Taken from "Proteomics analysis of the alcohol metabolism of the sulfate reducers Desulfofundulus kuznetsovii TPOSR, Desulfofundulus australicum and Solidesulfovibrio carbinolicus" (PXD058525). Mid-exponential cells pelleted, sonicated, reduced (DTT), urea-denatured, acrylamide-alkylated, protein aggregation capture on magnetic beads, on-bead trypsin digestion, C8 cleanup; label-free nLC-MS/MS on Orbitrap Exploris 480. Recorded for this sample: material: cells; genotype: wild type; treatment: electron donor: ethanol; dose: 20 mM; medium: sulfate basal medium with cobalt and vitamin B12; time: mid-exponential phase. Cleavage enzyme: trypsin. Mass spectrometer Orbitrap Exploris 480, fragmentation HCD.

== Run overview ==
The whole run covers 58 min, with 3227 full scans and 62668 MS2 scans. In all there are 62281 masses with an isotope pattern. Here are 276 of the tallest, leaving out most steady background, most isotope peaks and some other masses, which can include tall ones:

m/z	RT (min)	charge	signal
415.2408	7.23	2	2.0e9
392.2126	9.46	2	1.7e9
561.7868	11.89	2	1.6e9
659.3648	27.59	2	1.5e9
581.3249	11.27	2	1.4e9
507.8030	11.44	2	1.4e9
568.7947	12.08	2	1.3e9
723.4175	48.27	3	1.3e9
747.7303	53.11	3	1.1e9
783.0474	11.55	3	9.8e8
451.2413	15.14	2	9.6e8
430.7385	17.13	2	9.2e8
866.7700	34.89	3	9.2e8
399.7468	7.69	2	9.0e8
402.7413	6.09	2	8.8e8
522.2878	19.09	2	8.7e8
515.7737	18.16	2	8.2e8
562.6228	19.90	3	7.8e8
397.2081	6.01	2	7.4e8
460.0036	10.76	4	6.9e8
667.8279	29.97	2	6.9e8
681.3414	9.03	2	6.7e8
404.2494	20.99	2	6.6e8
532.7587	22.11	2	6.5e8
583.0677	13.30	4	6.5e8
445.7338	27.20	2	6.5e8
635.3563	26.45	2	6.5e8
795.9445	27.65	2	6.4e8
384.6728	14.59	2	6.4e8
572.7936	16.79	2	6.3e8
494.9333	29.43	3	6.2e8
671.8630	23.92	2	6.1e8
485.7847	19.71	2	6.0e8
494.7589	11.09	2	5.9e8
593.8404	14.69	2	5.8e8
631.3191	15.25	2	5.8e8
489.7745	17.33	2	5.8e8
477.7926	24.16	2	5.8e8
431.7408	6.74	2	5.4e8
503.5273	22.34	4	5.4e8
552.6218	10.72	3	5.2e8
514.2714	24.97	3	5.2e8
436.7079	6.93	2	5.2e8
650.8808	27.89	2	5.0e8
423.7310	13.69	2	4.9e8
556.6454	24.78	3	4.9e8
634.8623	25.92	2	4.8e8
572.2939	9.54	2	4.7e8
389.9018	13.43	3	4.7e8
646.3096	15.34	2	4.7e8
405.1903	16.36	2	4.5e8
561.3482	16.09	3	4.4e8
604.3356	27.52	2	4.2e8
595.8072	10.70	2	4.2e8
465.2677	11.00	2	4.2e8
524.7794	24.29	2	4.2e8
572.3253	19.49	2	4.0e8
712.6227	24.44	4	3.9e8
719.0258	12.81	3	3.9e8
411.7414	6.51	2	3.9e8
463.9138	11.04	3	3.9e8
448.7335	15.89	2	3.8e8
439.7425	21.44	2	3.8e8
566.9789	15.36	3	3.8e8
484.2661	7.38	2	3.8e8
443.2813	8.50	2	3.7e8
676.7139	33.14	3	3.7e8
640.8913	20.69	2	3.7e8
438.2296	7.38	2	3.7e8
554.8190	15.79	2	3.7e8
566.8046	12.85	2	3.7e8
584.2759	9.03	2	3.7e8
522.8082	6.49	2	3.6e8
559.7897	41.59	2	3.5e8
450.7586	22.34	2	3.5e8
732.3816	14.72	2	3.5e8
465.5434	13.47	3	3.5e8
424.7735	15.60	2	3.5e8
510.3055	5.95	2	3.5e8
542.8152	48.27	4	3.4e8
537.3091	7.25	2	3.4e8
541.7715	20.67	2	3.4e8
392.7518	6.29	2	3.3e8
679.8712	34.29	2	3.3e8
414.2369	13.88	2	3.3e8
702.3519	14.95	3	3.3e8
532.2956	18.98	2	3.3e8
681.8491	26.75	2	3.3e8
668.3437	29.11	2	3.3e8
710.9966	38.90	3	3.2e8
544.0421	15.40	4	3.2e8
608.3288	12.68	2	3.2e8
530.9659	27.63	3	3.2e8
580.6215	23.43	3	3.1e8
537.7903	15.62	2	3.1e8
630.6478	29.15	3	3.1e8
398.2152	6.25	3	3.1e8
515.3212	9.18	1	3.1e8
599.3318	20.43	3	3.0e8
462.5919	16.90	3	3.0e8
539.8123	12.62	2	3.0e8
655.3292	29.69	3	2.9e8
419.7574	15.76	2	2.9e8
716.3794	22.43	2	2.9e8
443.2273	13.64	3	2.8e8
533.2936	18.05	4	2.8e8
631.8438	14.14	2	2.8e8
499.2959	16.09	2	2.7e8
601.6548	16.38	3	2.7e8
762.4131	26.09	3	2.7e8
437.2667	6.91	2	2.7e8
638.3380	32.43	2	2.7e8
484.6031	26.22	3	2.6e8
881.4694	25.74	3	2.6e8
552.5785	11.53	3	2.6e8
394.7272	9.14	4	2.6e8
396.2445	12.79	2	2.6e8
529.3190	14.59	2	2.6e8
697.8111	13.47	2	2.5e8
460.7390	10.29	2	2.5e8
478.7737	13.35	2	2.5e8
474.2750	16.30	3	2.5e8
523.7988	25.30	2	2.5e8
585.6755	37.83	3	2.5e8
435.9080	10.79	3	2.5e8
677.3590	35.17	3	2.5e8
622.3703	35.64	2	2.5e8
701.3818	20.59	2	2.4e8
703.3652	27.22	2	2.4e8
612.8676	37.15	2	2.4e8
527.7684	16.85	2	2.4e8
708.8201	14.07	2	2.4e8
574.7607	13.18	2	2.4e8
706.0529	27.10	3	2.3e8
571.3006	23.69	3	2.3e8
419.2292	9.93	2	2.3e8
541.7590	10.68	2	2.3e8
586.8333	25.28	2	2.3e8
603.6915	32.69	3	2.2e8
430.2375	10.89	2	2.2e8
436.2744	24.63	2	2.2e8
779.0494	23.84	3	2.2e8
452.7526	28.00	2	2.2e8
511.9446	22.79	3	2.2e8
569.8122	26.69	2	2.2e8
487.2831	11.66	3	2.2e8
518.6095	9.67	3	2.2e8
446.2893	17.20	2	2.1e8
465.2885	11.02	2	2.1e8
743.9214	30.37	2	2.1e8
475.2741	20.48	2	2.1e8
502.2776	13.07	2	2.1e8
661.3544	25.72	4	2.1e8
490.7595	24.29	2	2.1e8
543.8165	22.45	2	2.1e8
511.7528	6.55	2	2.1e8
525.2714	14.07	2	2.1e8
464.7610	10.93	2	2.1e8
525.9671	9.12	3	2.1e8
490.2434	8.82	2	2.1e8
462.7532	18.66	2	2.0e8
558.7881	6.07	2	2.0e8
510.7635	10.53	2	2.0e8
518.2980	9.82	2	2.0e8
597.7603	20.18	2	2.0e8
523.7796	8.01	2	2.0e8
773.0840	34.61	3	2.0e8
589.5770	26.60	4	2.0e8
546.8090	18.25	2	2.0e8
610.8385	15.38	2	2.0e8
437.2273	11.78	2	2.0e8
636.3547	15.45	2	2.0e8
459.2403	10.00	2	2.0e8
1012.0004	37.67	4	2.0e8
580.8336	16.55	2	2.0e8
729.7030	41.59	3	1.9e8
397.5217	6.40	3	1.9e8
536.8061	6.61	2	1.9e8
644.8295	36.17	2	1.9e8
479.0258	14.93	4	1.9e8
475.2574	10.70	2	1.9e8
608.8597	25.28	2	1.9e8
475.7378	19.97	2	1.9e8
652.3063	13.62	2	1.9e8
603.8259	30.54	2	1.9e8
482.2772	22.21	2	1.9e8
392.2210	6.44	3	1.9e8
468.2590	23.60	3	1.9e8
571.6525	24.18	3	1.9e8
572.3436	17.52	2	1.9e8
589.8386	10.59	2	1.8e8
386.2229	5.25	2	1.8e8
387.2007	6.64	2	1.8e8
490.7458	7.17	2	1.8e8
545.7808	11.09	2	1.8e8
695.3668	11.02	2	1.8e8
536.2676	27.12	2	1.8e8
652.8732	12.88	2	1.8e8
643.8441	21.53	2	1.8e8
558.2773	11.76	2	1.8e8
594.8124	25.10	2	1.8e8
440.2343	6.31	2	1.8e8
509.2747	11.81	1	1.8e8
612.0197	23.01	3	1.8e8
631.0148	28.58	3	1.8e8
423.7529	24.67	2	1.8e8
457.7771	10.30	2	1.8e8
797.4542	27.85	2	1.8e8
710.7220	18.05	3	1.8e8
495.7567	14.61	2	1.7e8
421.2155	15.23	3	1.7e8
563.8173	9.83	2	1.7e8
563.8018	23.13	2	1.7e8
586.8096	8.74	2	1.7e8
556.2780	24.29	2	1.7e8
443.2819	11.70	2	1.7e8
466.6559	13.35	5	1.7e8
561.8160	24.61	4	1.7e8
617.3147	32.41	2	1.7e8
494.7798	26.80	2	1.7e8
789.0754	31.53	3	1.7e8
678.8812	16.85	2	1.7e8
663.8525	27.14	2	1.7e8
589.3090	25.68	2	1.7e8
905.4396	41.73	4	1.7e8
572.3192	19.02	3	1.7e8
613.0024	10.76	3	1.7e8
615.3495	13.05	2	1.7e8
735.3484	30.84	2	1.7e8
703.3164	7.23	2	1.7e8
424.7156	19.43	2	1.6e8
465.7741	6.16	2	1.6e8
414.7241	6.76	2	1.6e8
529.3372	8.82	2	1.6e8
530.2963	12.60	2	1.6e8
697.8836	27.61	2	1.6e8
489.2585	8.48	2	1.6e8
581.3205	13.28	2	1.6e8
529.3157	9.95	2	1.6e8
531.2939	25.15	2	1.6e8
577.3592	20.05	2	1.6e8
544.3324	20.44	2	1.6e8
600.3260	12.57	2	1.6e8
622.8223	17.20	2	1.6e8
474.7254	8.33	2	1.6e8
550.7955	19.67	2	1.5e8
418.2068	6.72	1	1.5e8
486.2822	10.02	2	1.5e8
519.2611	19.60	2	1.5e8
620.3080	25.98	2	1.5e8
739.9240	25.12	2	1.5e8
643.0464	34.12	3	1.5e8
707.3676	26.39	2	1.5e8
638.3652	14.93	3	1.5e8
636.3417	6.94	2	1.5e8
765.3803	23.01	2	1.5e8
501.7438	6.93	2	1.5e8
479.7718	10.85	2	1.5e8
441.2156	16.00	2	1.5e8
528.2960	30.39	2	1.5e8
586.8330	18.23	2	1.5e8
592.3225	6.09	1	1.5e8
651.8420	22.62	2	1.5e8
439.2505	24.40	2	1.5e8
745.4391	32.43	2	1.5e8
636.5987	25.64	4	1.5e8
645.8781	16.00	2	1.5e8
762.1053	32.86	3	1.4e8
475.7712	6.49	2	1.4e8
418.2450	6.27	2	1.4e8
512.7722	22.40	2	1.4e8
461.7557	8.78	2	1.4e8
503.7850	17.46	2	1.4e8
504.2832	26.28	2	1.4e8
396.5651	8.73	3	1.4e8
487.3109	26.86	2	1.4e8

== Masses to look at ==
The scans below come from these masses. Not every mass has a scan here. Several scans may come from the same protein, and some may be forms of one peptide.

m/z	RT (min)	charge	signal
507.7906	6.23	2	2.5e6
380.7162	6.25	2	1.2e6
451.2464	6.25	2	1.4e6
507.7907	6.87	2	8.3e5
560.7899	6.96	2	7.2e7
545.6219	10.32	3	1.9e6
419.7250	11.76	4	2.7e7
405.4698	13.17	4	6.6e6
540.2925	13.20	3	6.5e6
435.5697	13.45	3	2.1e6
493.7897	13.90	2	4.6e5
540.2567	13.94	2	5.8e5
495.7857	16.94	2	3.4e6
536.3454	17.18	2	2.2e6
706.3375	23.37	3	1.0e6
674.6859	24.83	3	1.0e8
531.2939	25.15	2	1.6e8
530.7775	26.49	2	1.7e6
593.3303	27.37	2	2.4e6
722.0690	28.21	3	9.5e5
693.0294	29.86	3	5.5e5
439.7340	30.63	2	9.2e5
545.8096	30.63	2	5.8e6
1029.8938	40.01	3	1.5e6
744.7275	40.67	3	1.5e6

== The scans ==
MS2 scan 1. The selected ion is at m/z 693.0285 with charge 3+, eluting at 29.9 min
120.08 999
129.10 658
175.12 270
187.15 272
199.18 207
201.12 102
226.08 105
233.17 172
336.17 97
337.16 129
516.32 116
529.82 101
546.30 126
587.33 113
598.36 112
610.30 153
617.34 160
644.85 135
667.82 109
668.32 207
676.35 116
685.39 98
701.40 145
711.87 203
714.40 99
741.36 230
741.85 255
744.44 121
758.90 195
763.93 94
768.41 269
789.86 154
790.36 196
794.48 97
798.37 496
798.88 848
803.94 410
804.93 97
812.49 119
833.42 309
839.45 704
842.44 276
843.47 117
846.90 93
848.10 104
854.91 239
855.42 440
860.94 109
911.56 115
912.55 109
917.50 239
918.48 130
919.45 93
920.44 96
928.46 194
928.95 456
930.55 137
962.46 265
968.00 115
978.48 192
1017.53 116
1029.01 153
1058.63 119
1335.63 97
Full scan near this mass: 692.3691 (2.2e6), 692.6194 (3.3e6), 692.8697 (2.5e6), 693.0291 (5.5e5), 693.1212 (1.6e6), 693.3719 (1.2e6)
Peaks accounted for: y1 = 175.12, y11(2+) = 676.35, y12(2+) = 711.87, y13(2+) = 768.41, y14(2+) = 803.94, y15(2+) = 839.45, y17(2+) = 917.50, b2-H2O = 226.08
Leading candidate: ENGVAALATAIRWDEHPAR (0.90)

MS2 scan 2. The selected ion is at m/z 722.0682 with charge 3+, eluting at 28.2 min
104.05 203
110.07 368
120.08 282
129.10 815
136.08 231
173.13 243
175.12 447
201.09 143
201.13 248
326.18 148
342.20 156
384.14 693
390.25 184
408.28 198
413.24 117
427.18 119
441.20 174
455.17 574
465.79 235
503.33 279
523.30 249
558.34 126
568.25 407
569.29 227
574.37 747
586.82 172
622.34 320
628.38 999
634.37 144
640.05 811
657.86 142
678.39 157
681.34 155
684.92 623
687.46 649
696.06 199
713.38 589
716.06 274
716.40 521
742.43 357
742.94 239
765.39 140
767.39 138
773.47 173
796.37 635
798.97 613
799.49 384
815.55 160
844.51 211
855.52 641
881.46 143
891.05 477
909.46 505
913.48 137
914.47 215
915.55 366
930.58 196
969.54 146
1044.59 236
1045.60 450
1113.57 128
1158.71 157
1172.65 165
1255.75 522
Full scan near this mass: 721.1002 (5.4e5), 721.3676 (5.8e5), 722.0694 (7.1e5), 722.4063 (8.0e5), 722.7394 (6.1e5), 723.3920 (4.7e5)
Peaks accounted for: y1 = 175.12, y3 = 390.25, y4 = 503.33, y5 = 574.37, y6 = 687.46, y7 = 815.55, y7(2+) = 408.28, y8 = 930.58, y8(2+) = 465.79, y9 = 1045.60, y9(2+) = 523.30, y10 = 1158.71, y11 = 1255.75, y11(2+) = 628.38, y12(2+) = 684.92, y13(2+) = 742.43, y14(2+) = 798.97, y15(2+) = 855.52, y16(2+) = 891.05, y17(3+) = 640.05, y18(3+) = 678.39, b3 = 384.14, b4 = 455.17, b5 = 568.25, b6 = 681.34, b7 = 796.37, b8 = 909.46, a4 = 427.18, a8 = 881.46, precursor-H2O(3+) = 716.06, precursor-NH3(3+) = 716.40, int(LS-CO) = 173.13, int(LS) = 201.13, int(DLP) = 326.18, int(LLD) = 342.20, int(ALLD) = 413.24, int(PLDD) = 441.20, imm(M) = 104.05, imm(H) = 110.07
Leading candidate: MDHALLDLPLDDKIALSKR (0.99)

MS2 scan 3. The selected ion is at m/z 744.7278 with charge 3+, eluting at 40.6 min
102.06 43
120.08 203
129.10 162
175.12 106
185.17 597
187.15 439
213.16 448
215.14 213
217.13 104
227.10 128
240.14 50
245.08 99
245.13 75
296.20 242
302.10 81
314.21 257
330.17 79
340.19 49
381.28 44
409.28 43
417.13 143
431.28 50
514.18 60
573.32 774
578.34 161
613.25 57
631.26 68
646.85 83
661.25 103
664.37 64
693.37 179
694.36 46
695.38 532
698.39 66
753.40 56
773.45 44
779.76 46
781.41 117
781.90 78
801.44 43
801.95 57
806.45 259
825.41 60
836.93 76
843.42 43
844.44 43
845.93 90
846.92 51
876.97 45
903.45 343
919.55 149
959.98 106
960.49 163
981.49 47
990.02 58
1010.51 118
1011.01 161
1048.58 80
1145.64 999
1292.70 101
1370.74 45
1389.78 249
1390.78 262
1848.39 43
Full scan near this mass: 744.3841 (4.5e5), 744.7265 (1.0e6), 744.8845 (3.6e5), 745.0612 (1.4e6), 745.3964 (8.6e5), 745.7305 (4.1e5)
Peaks accounted for: y1 = 175.12, y3 = 431.28, y4 = 578.34, y5 = 693.37, y6 = 806.45, y7 = 919.55, y8 = 1048.58, y9 = 1145.64, y9(2+) = 573.32, y10 = 1292.70, y10(2+) = 646.85, y11 = 1389.78, y11(2+) = 695.38, y13(2+) = 781.41, y14(2+) = 845.93, y15(2+) = 903.45, y16(2+) = 959.98, y17(2+) = 1010.51, b2 = 213.16, b3 = 314.21, b8 = 843.42, y14-H2O(2+) = 836.93, b3-H2O = 296.20, b4-H2O = 409.28, b8-H2O = 825.41, a2 = 185.17, int(LT-CO) = 187.15, int(LT) = 215.14, int(PF-CO) = 217.13, int(PE) = 227.10, int(DE) = 245.08, int(PF) = 245.13, int(DEG) = 302.10, int(TID) = 330.17, int(PEI) = 340.19, int(DEGD) = 417.13, imm(E) = 102.06, imm(F) = 120.08, y16(2+) iso1 = 960.49, y17(2+) iso1 = 1011.01, y11 iso1 = 1390.78
Leading candidate: VLTIDEGDPFPEILDFQKR (0.99)

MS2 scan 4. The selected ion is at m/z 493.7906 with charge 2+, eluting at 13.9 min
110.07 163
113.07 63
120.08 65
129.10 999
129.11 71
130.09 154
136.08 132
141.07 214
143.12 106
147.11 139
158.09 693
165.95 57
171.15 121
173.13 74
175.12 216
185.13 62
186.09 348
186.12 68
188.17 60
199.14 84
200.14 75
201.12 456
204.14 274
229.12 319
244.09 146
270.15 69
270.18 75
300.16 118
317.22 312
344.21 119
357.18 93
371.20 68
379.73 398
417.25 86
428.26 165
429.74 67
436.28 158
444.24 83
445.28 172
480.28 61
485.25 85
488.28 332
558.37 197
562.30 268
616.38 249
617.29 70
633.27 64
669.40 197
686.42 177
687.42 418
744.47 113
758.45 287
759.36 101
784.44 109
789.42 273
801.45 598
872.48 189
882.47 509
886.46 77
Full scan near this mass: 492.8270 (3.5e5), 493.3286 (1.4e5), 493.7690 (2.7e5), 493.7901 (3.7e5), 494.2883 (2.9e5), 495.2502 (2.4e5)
Peaks accounted for: y1 = 175.12, y3 = 417.25, y4 = 488.28, y5 = 616.38, y6 = 687.42, y6(2+) = 344.21, y7 = 758.45, y7(2+) = 379.73, y8(2+) = 436.28, b2 = 229.12, b3 = 300.16, b4 = 371.20, y1-NH3 = 158.09, a2 = 201.12, imm(R) = 129.11
Leading candidate: DLAAKALER (0.95)
Probable co-eluting peptide: NADQLQLGK (2+), giving y1 = 147.11, b2 = 186.09, y2 = 204.14, y3 = 317.22, y4 = 445.28, y5 = 558.37, y7 = 801.45, y8 = 872.48

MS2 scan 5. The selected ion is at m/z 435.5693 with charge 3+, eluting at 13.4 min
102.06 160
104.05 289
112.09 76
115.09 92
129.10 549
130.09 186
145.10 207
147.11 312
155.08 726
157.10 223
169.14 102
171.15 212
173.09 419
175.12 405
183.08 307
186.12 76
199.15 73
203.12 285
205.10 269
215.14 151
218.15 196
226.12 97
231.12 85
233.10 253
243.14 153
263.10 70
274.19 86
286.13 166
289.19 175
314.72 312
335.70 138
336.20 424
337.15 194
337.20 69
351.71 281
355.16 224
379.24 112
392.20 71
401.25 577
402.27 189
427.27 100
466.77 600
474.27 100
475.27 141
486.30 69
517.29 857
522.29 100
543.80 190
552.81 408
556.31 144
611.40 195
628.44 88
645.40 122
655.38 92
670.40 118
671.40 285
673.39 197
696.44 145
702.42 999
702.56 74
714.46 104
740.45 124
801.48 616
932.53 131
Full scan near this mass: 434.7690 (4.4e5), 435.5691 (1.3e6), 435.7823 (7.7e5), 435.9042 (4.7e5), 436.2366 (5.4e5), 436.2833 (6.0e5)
Peaks accounted for: y1 = 147.11, y2 = 218.15, y3 = 289.19, y3(2+) = 145.10, y4 = 402.27, y5 = 517.29, y6 = 645.40, y7 = 702.42, y7(2+) = 351.71, y8 = 801.48, y8(2+) = 401.25, y9 = 932.53, y9(2+) = 466.77, y11(2+) = 552.81, y1-H2O = 129.10, y1-NH3 = 130.09, y11-H2O(2+) = 543.80, b2-H2O = 183.08, b4-H2O = 355.16, a1 = 102.06, a2 = 173.09, int(VG) = 157.10, int(GK) = 186.12, int(MV-CO) = 203.12, int(TM-CO) = 205.10, int(MV) = 231.12, int(TM) = 233.10, imm(M) = 104.05
Leading candidate: EAATMVGKDLAAK (0.99)

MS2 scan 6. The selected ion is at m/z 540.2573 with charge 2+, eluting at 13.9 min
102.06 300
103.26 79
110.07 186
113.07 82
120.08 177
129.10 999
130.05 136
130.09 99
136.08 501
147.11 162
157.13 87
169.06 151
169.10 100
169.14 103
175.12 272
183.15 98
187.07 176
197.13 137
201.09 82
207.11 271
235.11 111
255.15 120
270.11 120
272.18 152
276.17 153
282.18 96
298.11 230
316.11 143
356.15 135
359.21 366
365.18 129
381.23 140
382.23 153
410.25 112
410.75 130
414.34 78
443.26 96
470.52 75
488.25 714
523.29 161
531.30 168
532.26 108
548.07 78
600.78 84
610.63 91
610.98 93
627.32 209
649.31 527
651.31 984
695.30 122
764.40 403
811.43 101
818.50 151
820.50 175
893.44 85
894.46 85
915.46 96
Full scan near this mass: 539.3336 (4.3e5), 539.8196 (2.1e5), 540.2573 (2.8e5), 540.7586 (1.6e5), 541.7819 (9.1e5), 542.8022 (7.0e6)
Peaks accounted for: y1 = 175.12, y2 = 272.18, y3 = 359.21, y4 = 488.25, y5 = 651.31, y6 = 764.40, y7 = 893.44, b2 = 187.07, b3 = 316.11, y2-NH3 = 255.15, b2-H2O = 169.06, b3-H2O = 298.11, a1 = 102.06, imm(Y) = 136.08
Leading candidate: EGELYESPR (0.99)

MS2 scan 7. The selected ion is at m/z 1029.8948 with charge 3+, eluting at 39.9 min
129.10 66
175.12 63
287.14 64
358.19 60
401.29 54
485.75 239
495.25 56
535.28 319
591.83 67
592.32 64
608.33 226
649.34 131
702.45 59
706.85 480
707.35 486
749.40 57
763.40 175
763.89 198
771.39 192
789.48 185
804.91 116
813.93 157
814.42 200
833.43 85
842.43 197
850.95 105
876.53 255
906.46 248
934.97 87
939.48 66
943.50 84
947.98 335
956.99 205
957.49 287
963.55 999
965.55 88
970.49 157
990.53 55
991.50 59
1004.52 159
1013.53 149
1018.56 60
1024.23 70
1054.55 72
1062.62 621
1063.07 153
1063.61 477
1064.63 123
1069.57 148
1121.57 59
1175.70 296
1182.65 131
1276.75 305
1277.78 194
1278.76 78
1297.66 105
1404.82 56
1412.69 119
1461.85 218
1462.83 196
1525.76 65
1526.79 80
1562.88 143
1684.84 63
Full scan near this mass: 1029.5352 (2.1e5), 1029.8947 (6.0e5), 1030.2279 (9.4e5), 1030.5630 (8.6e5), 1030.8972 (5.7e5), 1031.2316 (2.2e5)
Peaks accounted for: y1 = 175.12, y3 = 401.29, y6 = 702.45, y7 = 789.48, y8 = 876.53, y9 = 963.55, y10 = 1062.62, y11 = 1175.70, y12 = 1276.75, y13 = 1404.82, y14 = 1461.85, y15 = 1562.88, b3 = 358.19, b4 = 495.25, b5 = 608.33, b6 = 771.39, b7 = 842.43, b8 = 970.49, b8(2+) = 485.75, b9 = 1069.57, b9(2+) = 535.28, b10 = 1182.65, b10(2+) = 591.83, b11 = 1297.66, b11(2+) = 649.34, b12 = 1412.69, b12(2+) = 706.85, b13 = 1525.76, b13(2+) = 763.40, b14(2+) = 813.93, b16(2+) = 906.46, b17(2+) = 956.99, b18(2+) = 1013.53, b19(2+) = 1063.07, b14-H2O(2+) = 804.91, b15-H2O(2+) = 833.43, b17-H2O(2+) = 947.98, b18-H2O(2+) = 1004.52, b19-NH3(2+) = 1054.55, precursor-NH3(3+) = 1024.23, int(TGQ) = 287.14, b12(2+) iso1 = 707.35, b13(2+) iso1 = 763.89, b14(2+) iso1 = 814.42, b17(2+) iso1 = 957.49
Leading candidate: SNRHIYAQVIDDLTGQTLVSSSSLTLLR (0.99)

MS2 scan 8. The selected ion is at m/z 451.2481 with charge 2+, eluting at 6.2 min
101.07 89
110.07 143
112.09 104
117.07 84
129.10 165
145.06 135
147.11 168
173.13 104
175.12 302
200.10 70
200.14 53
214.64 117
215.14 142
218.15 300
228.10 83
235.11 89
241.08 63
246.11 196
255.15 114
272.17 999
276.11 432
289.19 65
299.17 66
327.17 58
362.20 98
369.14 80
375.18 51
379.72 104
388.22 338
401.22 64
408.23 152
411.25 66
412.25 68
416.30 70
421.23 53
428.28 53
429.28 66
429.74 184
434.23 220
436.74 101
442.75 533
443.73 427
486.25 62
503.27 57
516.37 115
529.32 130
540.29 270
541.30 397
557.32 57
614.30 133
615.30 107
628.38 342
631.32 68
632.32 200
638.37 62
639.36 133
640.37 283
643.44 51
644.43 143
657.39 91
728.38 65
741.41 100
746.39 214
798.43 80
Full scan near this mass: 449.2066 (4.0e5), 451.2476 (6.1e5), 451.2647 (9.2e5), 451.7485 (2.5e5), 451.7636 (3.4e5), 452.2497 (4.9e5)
Peaks accounted for: y1 = 175.12, y2 = 272.17, y3 = 428.28, y4 = 557.32, b2 = 145.06, b3 = 246.11, y2-NH3 = 255.15, y3-NH3 = 411.25, y4-NH3 = 540.29, y5-NH3 = 639.36, b3-H2O = 228.10, b4-H2O = 327.17, a2 = 117.07, imm(R-NH3) = 112.09
Leading candidate: SGTVERPR (0.99)

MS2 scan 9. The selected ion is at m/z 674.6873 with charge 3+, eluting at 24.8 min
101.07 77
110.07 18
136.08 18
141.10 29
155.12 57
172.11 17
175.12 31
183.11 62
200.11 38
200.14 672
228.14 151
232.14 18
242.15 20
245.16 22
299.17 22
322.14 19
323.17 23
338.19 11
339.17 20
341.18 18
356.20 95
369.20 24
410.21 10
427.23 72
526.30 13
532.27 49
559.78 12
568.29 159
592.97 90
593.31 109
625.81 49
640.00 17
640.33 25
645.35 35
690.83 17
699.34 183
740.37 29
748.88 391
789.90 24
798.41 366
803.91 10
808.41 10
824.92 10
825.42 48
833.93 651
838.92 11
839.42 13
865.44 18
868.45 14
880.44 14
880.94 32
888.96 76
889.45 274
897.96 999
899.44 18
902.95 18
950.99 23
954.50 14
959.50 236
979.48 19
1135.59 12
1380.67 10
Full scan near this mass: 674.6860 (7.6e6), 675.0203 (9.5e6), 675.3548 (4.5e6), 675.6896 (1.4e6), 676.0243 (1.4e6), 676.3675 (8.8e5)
Peaks accounted for: y1 = 175.12, y2 = 232.14, y3 = 369.20, y4 = 532.27, y5 = 645.35, y6 = 808.41, y7 = 865.44, y8 = 979.48, y9 = 1135.59, y9(2+) = 568.29, y10(2+) = 625.81, y11(2+) = 699.34, y12(2+) = 748.88, y13(2+) = 798.41, y14(2+) = 833.93, y15(2+) = 897.96, y16(2+) = 954.50, b2 = 228.14, b3 = 356.20, b4 = 427.23, b5 = 526.30, y9-NH3(2+) = 559.78, y11-NH3(2+) = 690.83, y12-NH3(2+) = 740.37, y13-NH3(2+) = 789.90, y14-H2O(2+) = 824.92, y14-NH3(2+) = 825.42, y15-NH3(2+) = 889.45, b3-H2O = 338.19, b3-NH3 = 339.17, b4-NH3 = 410.21, a2 = 200.14, int(IQ) = 242.15, int(QAV) = 299.17, imm(Q) = 101.07, imm(H) = 110.07, imm(Y) = 136.08
Leading candidate: NIQAVVFDRNGYIYHGR (0.99)

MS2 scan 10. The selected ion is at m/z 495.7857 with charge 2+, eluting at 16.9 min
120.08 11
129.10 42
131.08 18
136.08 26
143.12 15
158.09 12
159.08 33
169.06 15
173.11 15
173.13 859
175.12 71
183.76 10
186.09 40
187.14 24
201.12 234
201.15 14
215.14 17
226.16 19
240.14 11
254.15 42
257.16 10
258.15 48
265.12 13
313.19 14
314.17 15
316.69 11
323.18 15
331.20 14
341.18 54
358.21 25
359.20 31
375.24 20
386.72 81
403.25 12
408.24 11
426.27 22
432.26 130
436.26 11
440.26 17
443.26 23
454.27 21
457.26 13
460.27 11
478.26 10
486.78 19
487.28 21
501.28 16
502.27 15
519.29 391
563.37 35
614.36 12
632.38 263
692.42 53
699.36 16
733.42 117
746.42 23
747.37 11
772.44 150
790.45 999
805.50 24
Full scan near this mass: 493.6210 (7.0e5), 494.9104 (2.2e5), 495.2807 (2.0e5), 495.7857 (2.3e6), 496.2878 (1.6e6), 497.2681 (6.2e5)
Peaks accounted for: y1 = 175.12, y3 = 375.24, y4 = 432.26, y5 = 519.29, y6 = 632.38, y6(2+) = 316.69, y7 = 733.42, y8 = 790.45, b2 = 201.12, b3 = 258.15, b4 = 359.20, y1-NH3 = 158.09, y2-NH3 = 257.16, y3-NH3 = 358.21, y5-H2O = 501.28, y6-H2O = 614.36, y8-H2O = 772.44, y8-H2O(2+) = 386.72, y9-H2O(2+) = 443.26, b3-H2O = 240.14, b4-H2O = 341.18, b5-H2O = 454.27, a2 = 173.13, a4 = 331.20, precursor-H2O(2+) = 486.78, int(GT-CO) = 131.08, int(GT) = 159.08, int(TL-CO) = 187.14, int(TL) = 215.14
Leading candidate: SLGTLSGTVR (0.99)

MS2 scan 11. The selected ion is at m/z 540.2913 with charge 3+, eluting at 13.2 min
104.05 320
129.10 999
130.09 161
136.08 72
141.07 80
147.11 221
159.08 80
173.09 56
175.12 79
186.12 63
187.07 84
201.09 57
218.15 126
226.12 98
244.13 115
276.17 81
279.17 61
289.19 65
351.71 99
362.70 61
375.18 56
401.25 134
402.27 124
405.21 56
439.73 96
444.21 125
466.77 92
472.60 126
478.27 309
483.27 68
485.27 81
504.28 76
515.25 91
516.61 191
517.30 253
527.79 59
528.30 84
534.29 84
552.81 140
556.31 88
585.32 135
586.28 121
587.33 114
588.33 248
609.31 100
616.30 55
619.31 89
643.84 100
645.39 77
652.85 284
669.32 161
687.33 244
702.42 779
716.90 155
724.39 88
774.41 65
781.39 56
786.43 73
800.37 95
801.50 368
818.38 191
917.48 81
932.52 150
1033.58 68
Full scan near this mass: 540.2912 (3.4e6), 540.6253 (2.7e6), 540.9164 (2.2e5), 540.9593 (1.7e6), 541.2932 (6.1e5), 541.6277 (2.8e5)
Against scan 5, the neutral mass is about 314.17 Da heavier. Recurring here: that scan's y6, y7, y7(2+), y8, y8(2+), y9, y9(2+) and y11(2+).
Peaks accounted for: y1 = 147.11, y2 = 218.15, y3 = 289.19, y4 = 402.27, y5 = 517.30, y6 = 645.39, y7 = 702.42, y7(2+) = 351.71, y8 = 801.50, y8(2+) = 401.25, y9 = 932.52, y9(2+) = 466.77, y10 = 1033.58, y11(2+) = 552.81, y12(2+) = 588.33, y13(2+) = 652.85, y14(2+) = 716.90, y14(3+) = 478.27, y15(2+) = 774.41, y15(3+) = 516.61, b2 = 187.07, b4 = 444.21, b5 = 515.25, b6 = 586.28, b7 = 687.33, b8 = 818.38, b12(2+) = 609.31, y1-H2O = 129.10, y1-NH3 = 130.09, y13-H2O(2+) = 643.84, b7-H2O = 669.32, b8-H2O = 800.37, a2 = 159.08, precursor-H2O(3+) = 534.29, int(AT) = 173.09, int(GK) = 186.12, int(EA) = 201.09, int(DK) = 244.13, imm(M) = 104.05
Leading candidate: ADKEAATMVGKDLAAK (0.99)
Probable co-eluting peptide: SMRPLPEKYHGLKDVETR (4+), giving y1 = 175.12, y2 = 276.17, b3 = 375.18, y3 = 405.21, y4 = 504.28, b5 = 585.32, y5 = 619.31

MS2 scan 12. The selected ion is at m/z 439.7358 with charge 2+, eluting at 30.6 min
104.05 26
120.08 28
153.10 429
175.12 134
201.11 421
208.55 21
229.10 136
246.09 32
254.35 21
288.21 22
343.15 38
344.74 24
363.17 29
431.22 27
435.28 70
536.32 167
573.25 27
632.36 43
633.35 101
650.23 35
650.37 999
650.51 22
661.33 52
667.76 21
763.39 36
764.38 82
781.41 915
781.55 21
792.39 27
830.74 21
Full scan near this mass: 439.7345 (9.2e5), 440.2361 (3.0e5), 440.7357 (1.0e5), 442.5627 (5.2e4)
Peaks accounted for: y1 = 175.12, y2 = 288.21, y3 = 435.28, y4 = 536.32, y5 = 650.37, y6 = 781.41, b2 = 229.10, b3 = 343.15, y5-H2O = 632.36, y6-H2O = 763.39, y6-NH3 = 764.38, b5-H2O = 573.25, a2 = 201.11, precursor-NH3(2+) = 431.22, int(MN) = 246.09, int(NTF) = 363.17, imm(M) = 104.05, imm(F) = 120.08
Leading candidate: PMNTFLR (0.99)

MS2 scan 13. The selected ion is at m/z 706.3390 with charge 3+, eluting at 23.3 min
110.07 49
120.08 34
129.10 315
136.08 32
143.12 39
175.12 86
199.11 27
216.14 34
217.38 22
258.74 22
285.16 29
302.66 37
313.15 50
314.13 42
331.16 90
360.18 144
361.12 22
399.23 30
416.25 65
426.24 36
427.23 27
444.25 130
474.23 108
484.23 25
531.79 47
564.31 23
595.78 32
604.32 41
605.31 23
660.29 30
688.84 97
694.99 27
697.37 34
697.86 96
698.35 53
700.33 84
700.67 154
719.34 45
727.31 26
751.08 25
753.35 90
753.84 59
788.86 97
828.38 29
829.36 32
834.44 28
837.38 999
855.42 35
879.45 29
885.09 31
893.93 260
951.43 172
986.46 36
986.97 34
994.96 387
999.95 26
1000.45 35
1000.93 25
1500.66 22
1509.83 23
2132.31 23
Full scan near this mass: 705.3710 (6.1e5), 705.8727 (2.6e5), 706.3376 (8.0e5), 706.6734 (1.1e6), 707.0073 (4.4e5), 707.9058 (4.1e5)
Peaks accounted for: y1 = 175.12, y5 = 604.32, y5(2+) = 302.66, y6 = 719.34, y6(2+) = 360.18, y8(2+) = 474.23, y10(2+) = 595.78, y11(2+) = 660.29, y13(2+) = 788.86, y14(2+) = 837.38, y15(2+) = 893.93, y16(2+) = 951.43, y17(2+) = 994.96, b2 = 216.14, b3 = 331.16, b4 = 444.25, y14-H2O(2+) = 828.38, b2-NH3 = 199.11, b3-H2O = 313.15, b3-NH3 = 314.13, b4-H2O = 426.24, b4-NH3 = 427.23, a4 = 416.25, precursor-H2O(3+) = 700.33, precursor-NH3(3+) = 700.67, int(PAWEQD) = 727.31
Leading candidate: KSDLPAWEQDLDDRSGER (0.99)

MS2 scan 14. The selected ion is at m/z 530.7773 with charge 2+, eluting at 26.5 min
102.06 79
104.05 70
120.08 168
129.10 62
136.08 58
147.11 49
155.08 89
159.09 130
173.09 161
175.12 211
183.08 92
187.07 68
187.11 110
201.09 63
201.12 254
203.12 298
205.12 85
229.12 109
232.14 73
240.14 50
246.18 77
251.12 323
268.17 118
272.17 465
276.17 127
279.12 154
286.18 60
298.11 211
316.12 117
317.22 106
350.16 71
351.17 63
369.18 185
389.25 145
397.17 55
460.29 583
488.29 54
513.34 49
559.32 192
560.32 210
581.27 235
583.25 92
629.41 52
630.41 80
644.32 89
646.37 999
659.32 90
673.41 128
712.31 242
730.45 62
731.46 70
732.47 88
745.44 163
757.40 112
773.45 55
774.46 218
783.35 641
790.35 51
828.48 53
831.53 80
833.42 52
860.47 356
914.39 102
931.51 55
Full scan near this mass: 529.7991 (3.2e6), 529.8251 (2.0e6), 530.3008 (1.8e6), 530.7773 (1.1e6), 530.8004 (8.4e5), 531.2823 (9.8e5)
Peaks accounted for: y1 = 175.12, y2 = 276.17, y3 = 389.25, y4 = 460.29, y5 = 646.37, y6 = 745.44, y7 = 860.47, y8 = 931.51, b2 = 201.09, b3 = 316.12, b2-H2O = 183.08, b3-H2O = 298.11, b4-H2O = 397.17, b5-H2O = 583.25, a1 = 102.06, a2 = 173.09, int(AIT-H2O) = 268.17, int(AIT) = 286.18, imm(W) = 159.09
Leading candidate: EADVWAITR (0.99)
Probable co-eluting peptide: FMAMGSFDR (2+), giving b2 = 279.12, b3 = 350.16, y5 = 581.27, y6 = 712.31, y7 = 783.35, y8 = 914.39

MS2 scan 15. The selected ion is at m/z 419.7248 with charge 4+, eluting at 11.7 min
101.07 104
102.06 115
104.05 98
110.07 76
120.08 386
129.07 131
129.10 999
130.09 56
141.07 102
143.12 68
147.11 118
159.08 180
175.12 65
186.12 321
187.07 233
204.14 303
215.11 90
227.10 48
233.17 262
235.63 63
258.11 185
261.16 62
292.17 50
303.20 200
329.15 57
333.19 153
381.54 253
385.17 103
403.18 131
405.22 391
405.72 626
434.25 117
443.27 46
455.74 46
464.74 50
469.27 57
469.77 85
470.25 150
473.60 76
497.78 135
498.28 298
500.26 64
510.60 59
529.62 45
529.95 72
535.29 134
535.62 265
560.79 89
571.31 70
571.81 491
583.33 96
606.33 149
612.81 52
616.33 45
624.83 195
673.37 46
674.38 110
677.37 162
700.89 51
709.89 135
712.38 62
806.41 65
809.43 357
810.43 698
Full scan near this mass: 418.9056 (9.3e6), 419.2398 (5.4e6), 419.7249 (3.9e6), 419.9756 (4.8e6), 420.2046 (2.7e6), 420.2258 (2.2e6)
Peaks accounted for: y1 = 147.11, y2 = 204.14, y3 = 303.20, y4 = 434.25, y5 = 535.29, y6 = 606.33, y7 = 677.37, y8 = 806.41, y11(2+) = 560.79, y12(2+) = 624.83, y13(2+) = 674.38, y14(2+) = 709.89, y14(3+) = 473.60, y16(3+) = 535.62, b2 = 129.07, b3 = 258.11, b4 = 329.15, b10(2+) = 500.26, y1-H2O = 129.10, y1-NH3 = 130.09, y2-H2O = 186.12, y12-NH3(2+) = 616.33, y14-H2O(2+) = 700.89, b13-H2O(2+) = 612.81, a2 = 101.07, int(KADK) = 443.27, imm(E) = 102.06, imm(M) = 104.05
Leading candidate: AGEAVKADKEAATMVGK (0.99)
Probable co-eluting peptide: LFGKPELHGTR (3+), giving y1 = 175.12, b2 = 261.16, y3 = 333.19, y4 = 470.25, y5 = 583.33, y6 = 712.38, y7 = 809.43

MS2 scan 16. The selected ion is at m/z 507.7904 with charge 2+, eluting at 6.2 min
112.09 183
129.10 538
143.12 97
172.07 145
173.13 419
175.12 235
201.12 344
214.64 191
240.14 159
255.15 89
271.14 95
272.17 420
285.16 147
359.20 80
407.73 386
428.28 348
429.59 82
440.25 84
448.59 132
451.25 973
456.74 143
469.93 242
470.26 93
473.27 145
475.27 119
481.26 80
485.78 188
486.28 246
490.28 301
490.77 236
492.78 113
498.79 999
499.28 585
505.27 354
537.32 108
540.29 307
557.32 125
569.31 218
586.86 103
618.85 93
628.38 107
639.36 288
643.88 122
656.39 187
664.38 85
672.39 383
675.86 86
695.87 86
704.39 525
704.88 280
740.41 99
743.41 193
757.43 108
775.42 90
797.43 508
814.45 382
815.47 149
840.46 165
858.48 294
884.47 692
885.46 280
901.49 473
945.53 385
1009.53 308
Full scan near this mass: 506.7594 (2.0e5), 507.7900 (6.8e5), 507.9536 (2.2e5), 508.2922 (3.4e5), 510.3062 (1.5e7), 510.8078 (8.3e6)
Relative to scan 8, the neutral mass is about 113.08 Da heavier. The two peak together, so the shorter may have broken off the longer in the ion source. The peaks in common include scan 8's y1, y2, y3 and y4. Moved by the same mass: that scan's b3 to 359.20 (b4 here).
Peaks accounted for: y1 = 175.12, y2 = 272.17, y3 = 428.28, y4 = 557.32, y5 = 656.39, y6 = 757.43, y7 = 814.45, y7(2+) = 407.73, y8 = 901.49, y8(2+) = 451.25, b2 = 201.12, b4 = 359.20, b7 = 743.41, b8 = 840.46, y2-NH3 = 255.15, y4-NH3 = 540.29, y5-NH3 = 639.36, y6-NH3 = 740.41, y7-NH3 = 797.43, y8-NH3 = 884.47, b3-H2O = 240.14, b5-H2O = 440.25, a2 = 173.13, precursor-H2O(2+) = 498.79, precursor-NH3(2+) = 499.28, imm(R-NH3) = 112.09
Leading candidate: LSGTVERPR (0.99)

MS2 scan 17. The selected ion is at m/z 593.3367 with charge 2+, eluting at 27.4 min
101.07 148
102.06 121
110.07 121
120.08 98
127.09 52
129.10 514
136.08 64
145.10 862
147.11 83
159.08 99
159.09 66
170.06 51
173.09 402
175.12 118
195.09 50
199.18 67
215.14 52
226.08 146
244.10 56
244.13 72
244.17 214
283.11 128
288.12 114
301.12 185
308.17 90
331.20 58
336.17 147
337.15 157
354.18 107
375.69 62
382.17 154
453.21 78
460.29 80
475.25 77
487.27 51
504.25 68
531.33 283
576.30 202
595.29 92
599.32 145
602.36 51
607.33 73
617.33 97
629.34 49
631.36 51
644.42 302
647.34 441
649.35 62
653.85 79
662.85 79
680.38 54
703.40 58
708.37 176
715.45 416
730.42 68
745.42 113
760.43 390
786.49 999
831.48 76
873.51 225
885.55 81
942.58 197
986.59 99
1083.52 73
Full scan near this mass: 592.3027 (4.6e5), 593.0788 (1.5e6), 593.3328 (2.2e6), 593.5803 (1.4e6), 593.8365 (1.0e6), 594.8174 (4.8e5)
Peaks accounted for: y1 = 175.12, y4 = 460.29, y5 = 531.33, y6 = 644.42, y7 = 715.45, y8 = 786.49, y9 = 885.55, y10 = 942.58, b2 = 244.10, b3 = 301.12, b2-H2O = 226.08, b3-H2O = 283.11, b4-H2O = 382.17, b5-H2O = 453.21, b8-H2O = 708.37, a1 = 102.06, int(ATA) = 244.13
Leading candidate: ENGVAALATAIR (0.99)
Probable co-eluting peptide: TATGEIGHLPYDKLIIATGSSPK (4+), giving y1 = 147.11, b2 = 173.09, y2 = 244.17, y3 = 331.20, y5 = 475.25, y6 = 576.30, y7 = 647.34, y8 = 760.43, y9 = 873.51, y10 = 986.59

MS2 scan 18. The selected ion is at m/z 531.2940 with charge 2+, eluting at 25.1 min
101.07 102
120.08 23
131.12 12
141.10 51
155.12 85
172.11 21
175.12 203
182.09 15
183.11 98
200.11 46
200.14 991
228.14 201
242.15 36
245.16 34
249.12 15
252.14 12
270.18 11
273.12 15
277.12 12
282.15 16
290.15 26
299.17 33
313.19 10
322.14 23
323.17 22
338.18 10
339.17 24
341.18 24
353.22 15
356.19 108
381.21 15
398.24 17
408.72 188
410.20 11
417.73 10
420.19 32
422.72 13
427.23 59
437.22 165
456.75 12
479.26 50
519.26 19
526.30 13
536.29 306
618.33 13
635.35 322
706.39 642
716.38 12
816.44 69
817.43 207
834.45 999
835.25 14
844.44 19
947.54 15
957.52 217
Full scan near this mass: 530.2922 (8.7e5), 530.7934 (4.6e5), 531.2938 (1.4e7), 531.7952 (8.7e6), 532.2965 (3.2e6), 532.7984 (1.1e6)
Relative to scan 9, the neutral mass is about 960.47 Da lighter. Shared peaks include that scan's b2, b3, b4, b5 and y1. Shifted by that mass, divided by the ion's charge: that scan's y15(2+) to 417.73 (y7(2+) here).
Peaks accounted for: y1 = 175.12, y2 = 290.15, y3 = 437.22, y4 = 536.29, y5 = 635.35, y6 = 706.39, y7 = 834.45, y7(2+) = 417.73, y8 = 947.54, b2 = 228.14, b3 = 356.19, b4 = 427.23, b5 = 526.30, y2-NH3 = 273.12, y3-NH3 = 420.19, y4-NH3 = 519.26, y5-NH3 = 618.33, y7-H2O = 816.44, y7-NH3 = 817.43, y7-H2O(2+) = 408.72, b3-H2O = 338.18, b3-NH3 = 339.17, b4-NH3 = 410.20, a2 = 200.14, int(IQ) = 242.15, int(AVV) = 270.18, int(QAV) = 299.17, int(IQA) = 313.19, int(QAVV) = 398.24, imm(Q) = 101.07, imm(F) = 120.08
Leading candidate: NIQAVVFDR (0.99)

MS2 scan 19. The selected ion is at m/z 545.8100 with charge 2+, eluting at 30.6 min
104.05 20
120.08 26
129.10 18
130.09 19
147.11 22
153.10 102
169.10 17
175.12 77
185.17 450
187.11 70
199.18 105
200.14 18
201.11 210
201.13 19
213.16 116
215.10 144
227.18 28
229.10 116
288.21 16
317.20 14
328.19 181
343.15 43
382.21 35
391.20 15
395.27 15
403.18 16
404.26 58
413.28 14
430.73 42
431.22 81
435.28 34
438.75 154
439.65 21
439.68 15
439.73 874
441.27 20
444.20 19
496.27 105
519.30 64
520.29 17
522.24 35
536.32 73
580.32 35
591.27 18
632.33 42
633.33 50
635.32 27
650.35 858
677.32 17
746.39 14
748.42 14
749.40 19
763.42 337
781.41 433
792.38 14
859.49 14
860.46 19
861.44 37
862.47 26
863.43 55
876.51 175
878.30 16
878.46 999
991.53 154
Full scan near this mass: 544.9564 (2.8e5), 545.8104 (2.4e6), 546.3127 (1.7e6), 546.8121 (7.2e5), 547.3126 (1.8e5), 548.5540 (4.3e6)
Against scan 12, the neutral mass is about 212.15 Da heavier. The two peak together, so the shorter may have broken off the longer in the ion source. Shared peaks include that scan's y1, y2, y3, y4 and y6.
Peaks accounted for: y1 = 175.12, y2 = 288.21, y3 = 435.28, y4 = 536.32, y6 = 781.41, y6(2+) = 391.20, y7 = 878.46, y7(2+) = 439.73, y8(2+) = 496.27, b2 = 213.16, y4-NH3 = 519.30, y5-NH3 = 633.33, y7-H2O = 860.46, y7-NH3 = 861.44, y7-H2O(2+) = 430.73, y7-NH3(2+) = 431.22, a2 = 185.17, int(PM-CO) = 201.11, int(PM) = 229.10, int(PMN) = 343.15, int(PMNT) = 444.20, int(PMNTF) = 591.27, imm(M) = 104.05, imm(F) = 120.08
Leading candidate: VLPMNTFLR (0.99)

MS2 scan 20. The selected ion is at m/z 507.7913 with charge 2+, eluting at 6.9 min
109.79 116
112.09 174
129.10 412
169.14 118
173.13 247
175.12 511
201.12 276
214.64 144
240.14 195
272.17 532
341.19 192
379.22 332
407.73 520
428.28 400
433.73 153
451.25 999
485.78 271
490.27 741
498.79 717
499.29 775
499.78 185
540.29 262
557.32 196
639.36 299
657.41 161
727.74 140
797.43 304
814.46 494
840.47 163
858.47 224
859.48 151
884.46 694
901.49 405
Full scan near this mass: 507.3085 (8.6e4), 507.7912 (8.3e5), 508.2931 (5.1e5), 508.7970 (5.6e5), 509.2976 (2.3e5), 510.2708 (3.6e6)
Same precursor as scan 16. Recurring here: scan 16's y1, y2, y3, y4, y7, y7(2+), y8 and y8(2+).
Peaks accounted for: y1 = 175.12, y2 = 272.17, y3 = 428.28, y4 = 557.32, y7 = 814.46, y7(2+) = 407.73, y8 = 901.49, y8(2+) = 451.25, b2 = 201.12, b8 = 840.47, y4-NH3 = 540.29, y5-NH3 = 639.36, y7-NH3 = 797.43, y8-NH3 = 884.46, b3-H2O = 240.14, b4-H2O = 341.19, a2 = 173.13, precursor-H2O(2+) = 498.79, imm(R-NH3) = 112.09, precursor-H2O(2+) iso1 = 499.29
Leading candidate: LSGTVERPR (0.99)

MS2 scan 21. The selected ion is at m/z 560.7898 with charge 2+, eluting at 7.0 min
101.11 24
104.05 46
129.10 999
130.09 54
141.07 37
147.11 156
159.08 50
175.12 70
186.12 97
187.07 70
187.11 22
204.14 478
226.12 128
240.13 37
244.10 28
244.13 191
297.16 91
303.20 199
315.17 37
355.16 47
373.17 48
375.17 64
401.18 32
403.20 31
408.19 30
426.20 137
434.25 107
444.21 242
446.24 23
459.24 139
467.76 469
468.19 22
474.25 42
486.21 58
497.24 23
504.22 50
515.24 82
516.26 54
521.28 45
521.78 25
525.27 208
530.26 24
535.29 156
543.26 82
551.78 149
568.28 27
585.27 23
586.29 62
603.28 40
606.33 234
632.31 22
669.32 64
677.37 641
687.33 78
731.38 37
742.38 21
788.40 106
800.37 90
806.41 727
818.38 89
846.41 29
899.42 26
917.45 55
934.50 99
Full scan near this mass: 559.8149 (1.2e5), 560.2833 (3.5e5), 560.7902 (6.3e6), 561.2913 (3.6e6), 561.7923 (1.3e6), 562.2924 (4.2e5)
Relative to scan 11, the neutral mass is about 498.29 Da lighter. The peaks in common include scan 11's b2, b4, b5, b6, b7, b8 and y1. Shifted by that mass, divided by the ion's charge: scan 11's y7 to 204.14 (y2 here), y8 to 303.20 (y3 here), y9 to 434.25 (y4 here), y10 to 535.29 (y5 here), y14(2+) to 467.76 (y9(2+) here).
Peaks accounted for: y1 = 147.11, y2 = 204.14, y3 = 303.20, y4 = 434.25, y5 = 535.29, y6 = 606.33, y7 = 677.37, y8 = 806.41, y9 = 934.50, y9(2+) = 467.76, y10(2+) = 525.27, b2 = 187.07, b3 = 315.17, b4 = 444.21, b5 = 515.24, b6 = 586.29, b7 = 687.33, b8 = 818.38, b9 = 917.45, y1-H2O = 129.10, y1-NH3 = 130.09, y2-H2O = 186.12, y2-NH3 = 187.11, y8-H2O = 788.40, y9-NH3(2+) = 459.24, y10-H2O(2+) = 516.26, b3-H2O = 297.16, b4-H2O = 426.20, b5-H2O = 497.24, b6-H2O = 568.28, b7-H2O = 669.32, b8-H2O = 800.37, b8-NH3(2+) = 401.18, a2 = 159.08, precursor-H2O(2+) = 551.78, int(DK) = 244.13, int(DKE-H2O) = 355.16, int(DKE) = 373.17, int(AATM) = 375.17, int(ATMV) = 403.20, imm(K) = 101.11, imm(M) = 104.05
Leading candidate: ADKEAATMVGK (0.99)

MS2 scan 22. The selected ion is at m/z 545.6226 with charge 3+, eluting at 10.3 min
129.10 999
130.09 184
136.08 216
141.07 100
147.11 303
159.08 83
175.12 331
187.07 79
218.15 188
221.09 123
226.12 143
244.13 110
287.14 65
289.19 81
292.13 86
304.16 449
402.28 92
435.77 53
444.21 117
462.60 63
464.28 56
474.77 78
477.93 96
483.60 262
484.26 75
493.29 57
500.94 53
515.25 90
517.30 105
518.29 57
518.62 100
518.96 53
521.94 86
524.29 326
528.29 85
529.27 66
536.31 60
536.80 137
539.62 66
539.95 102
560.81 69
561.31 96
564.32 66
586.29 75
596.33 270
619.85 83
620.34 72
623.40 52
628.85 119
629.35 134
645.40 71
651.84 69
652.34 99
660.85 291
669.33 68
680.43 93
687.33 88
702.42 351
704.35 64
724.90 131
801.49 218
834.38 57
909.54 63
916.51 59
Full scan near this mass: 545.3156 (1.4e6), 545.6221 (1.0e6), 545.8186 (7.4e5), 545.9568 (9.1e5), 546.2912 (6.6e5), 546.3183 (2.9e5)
Compared with scan 11, the neutral mass is about 15.99 Da heavier. Shared peaks include that scan's y1, y2, y3, y4, y5, y6, y7 and y8. Moved by the same mass, divided by the ion's charge: that scan's b8 to 834.38, y9(2+) to 474.77, y11(2+) to 560.81, y12(2+) to 596.33, y13(2+) to 660.85.
Peaks accounted for: y1 = 147.11, y2 = 218.15, y3 = 289.19, y4 = 402.28, y5 = 517.30, y6 = 645.40, y7 = 702.42, y8 = 801.49, y9(2+) = 474.77, y11(2+) = 560.81, y12(2+) = 596.33, y13(2+) = 660.85, y14(2+) = 724.90, y14(3+) = 483.60, y15(3+) = 521.94, b2 = 187.07, b4 = 444.21, b5 = 515.25, b6 = 586.29, b7 = 687.33, b8 = 834.38, y1-H2O = 129.10, y1-NH3 = 130.09, y13-CH4SO(2+) = 628.85, y13-H2O(2+) = 651.84, y13-NH3(2+) = 652.34, b7-H2O = 669.33, a2 = 159.08, precursor-CH4SO(3+) = 524.29, precursor-H2O(3+) = 539.62, precursor-NH3(3+) = 539.95, int(AAT-H2O) = 226.12, int(AAT) = 244.13, y11(2+) iso1 = 561.31, y13-CH4SO(2+) iso1 = 629.35
Leading candidate: ADKEAATM(+15.99)VGKDLAAK (0.99)

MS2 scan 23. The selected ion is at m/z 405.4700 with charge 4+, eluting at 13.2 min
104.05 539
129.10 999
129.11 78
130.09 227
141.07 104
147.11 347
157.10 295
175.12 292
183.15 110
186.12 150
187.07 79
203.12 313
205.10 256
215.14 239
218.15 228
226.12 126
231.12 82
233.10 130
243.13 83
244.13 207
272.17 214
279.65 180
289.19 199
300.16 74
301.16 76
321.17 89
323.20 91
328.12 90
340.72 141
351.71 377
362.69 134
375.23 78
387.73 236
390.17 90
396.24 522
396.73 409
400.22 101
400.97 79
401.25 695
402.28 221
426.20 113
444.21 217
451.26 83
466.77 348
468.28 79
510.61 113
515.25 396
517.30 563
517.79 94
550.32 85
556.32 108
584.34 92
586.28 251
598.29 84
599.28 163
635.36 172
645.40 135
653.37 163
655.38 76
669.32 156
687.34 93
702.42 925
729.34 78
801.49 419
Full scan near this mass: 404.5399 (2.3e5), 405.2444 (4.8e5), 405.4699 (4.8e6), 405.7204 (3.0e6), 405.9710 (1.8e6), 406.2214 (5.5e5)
The same neutral mass as scan 11, in a different charge state and at about the same time. Shared peaks include that scan's y4, y5, y6, y7, y7(2+), y8, y8(2+) and y9(2+).
Peaks accounted for: y1 = 147.11, y2 = 218.15, y3 = 289.19, y4 = 402.28, y5 = 517.30, y6 = 645.40, y6(2+) = 323.20, y7 = 702.42, y7(2+) = 351.71, y8 = 801.49, y8(2+) = 401.25, y9(2+) = 466.77, b2 = 187.07, b4 = 444.21, b5 = 515.25, b6 = 586.28, b7 = 687.34, y1-H2O = 129.10, y1-NH3 = 130.09, b4-H2O = 426.20, b7-H2O = 669.32, precursor-H2O(4+) = 400.97, int(VG) = 157.10, int(GK) = 186.12, int(MV-CO) = 203.12, int(TM-CO) = 205.10, int(MV) = 231.12, int(TM) = 233.10, int(DK) = 244.13, int(DLA) = 300.16, int(GKD) = 301.16, int(KEAA) = 400.22, imm(M) = 104.05
Leading candidate: ADKEAATMVGKDLAAK (0.99)

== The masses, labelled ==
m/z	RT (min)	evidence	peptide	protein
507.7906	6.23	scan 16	LSGTVERPR	rplR
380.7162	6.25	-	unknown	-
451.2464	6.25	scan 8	SGTVERPR	rplR
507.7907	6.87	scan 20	LSGTVERPR	rplR
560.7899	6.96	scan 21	ADKEAATMVGK	rplR
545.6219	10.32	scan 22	ADKEAATM(+15.99)VGKDLAAK	rplR
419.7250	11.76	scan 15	AGEAVKADKEAATMVGK	rplR
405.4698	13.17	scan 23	ADKEAATMVGKDLAAK	rplR
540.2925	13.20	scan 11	ADKEAATMVGKDLAAK	rplR
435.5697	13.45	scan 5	EAATMVGKDLAAK	rplR
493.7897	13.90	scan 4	DLAAKALER	rplR
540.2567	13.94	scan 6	EGELYESPR	Adenylyltransferase (A0A4P6HT71)
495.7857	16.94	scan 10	SLGTLSGTVR	Adenylyltransferase (A0A4P6HT71)
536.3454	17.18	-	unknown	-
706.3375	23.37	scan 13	KSDLPAWEQDLDDRSGER	Adenylyltransferase (A0A4P6HT71)
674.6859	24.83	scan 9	NIQAVVFDRNGYIYHGR	rplR
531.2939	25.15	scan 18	NIQAVVFDR	rplR
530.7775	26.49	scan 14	EADVWAITR	Adenylyltransferase (A0A4P6HT71)
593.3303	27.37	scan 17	ENGVAALATAIR	Adenylyltransferase (A0A4P6HT71)
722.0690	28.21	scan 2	MDHALLDLPLDDKIALSKR	Adenylyltransferase (A0A4P6HT71)
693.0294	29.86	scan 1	ENGVAALATAIRWDEHPAR	Adenylyltransferase (A0A4P6HT71)
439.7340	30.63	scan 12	PMNTFLR	Adenylyltransferase (A0A4P6HT71)
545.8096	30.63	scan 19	VLPMNTFLR	Adenylyltransferase (A0A4P6HT71)
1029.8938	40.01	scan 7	SNRHIYAQVIDDLTGQTLVSSSSLTLLR	rplR
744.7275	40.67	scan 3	VLTIDEGDPFPEILDFQKR	Adenylyltransferase (A0A4P6HT71)

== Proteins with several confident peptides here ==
- Scans 1, 2, 3, 6, 10, 12, 13, 14, 17 and 19: 10 peptides of Adenylyltransferase (C3Y92_19855, A0A4P6HT71, Solidesulfovibrio carbinolicus). These scans cover residues 1-19, 63-81, 147-183, 199-207 and 223-250 of its 270 residues.
- Scans 4, 5, 7, 8, 9, 11, 15, 16, 18, 20, 21, 22 and 23: 10 peptides of Large ribosomal subunit protein uL18 (rplR, A0A4P6HMH8, Solidesulfovibrio carbinolicus). These scans cover residues 20-28 and 34-104 of its 119 residues.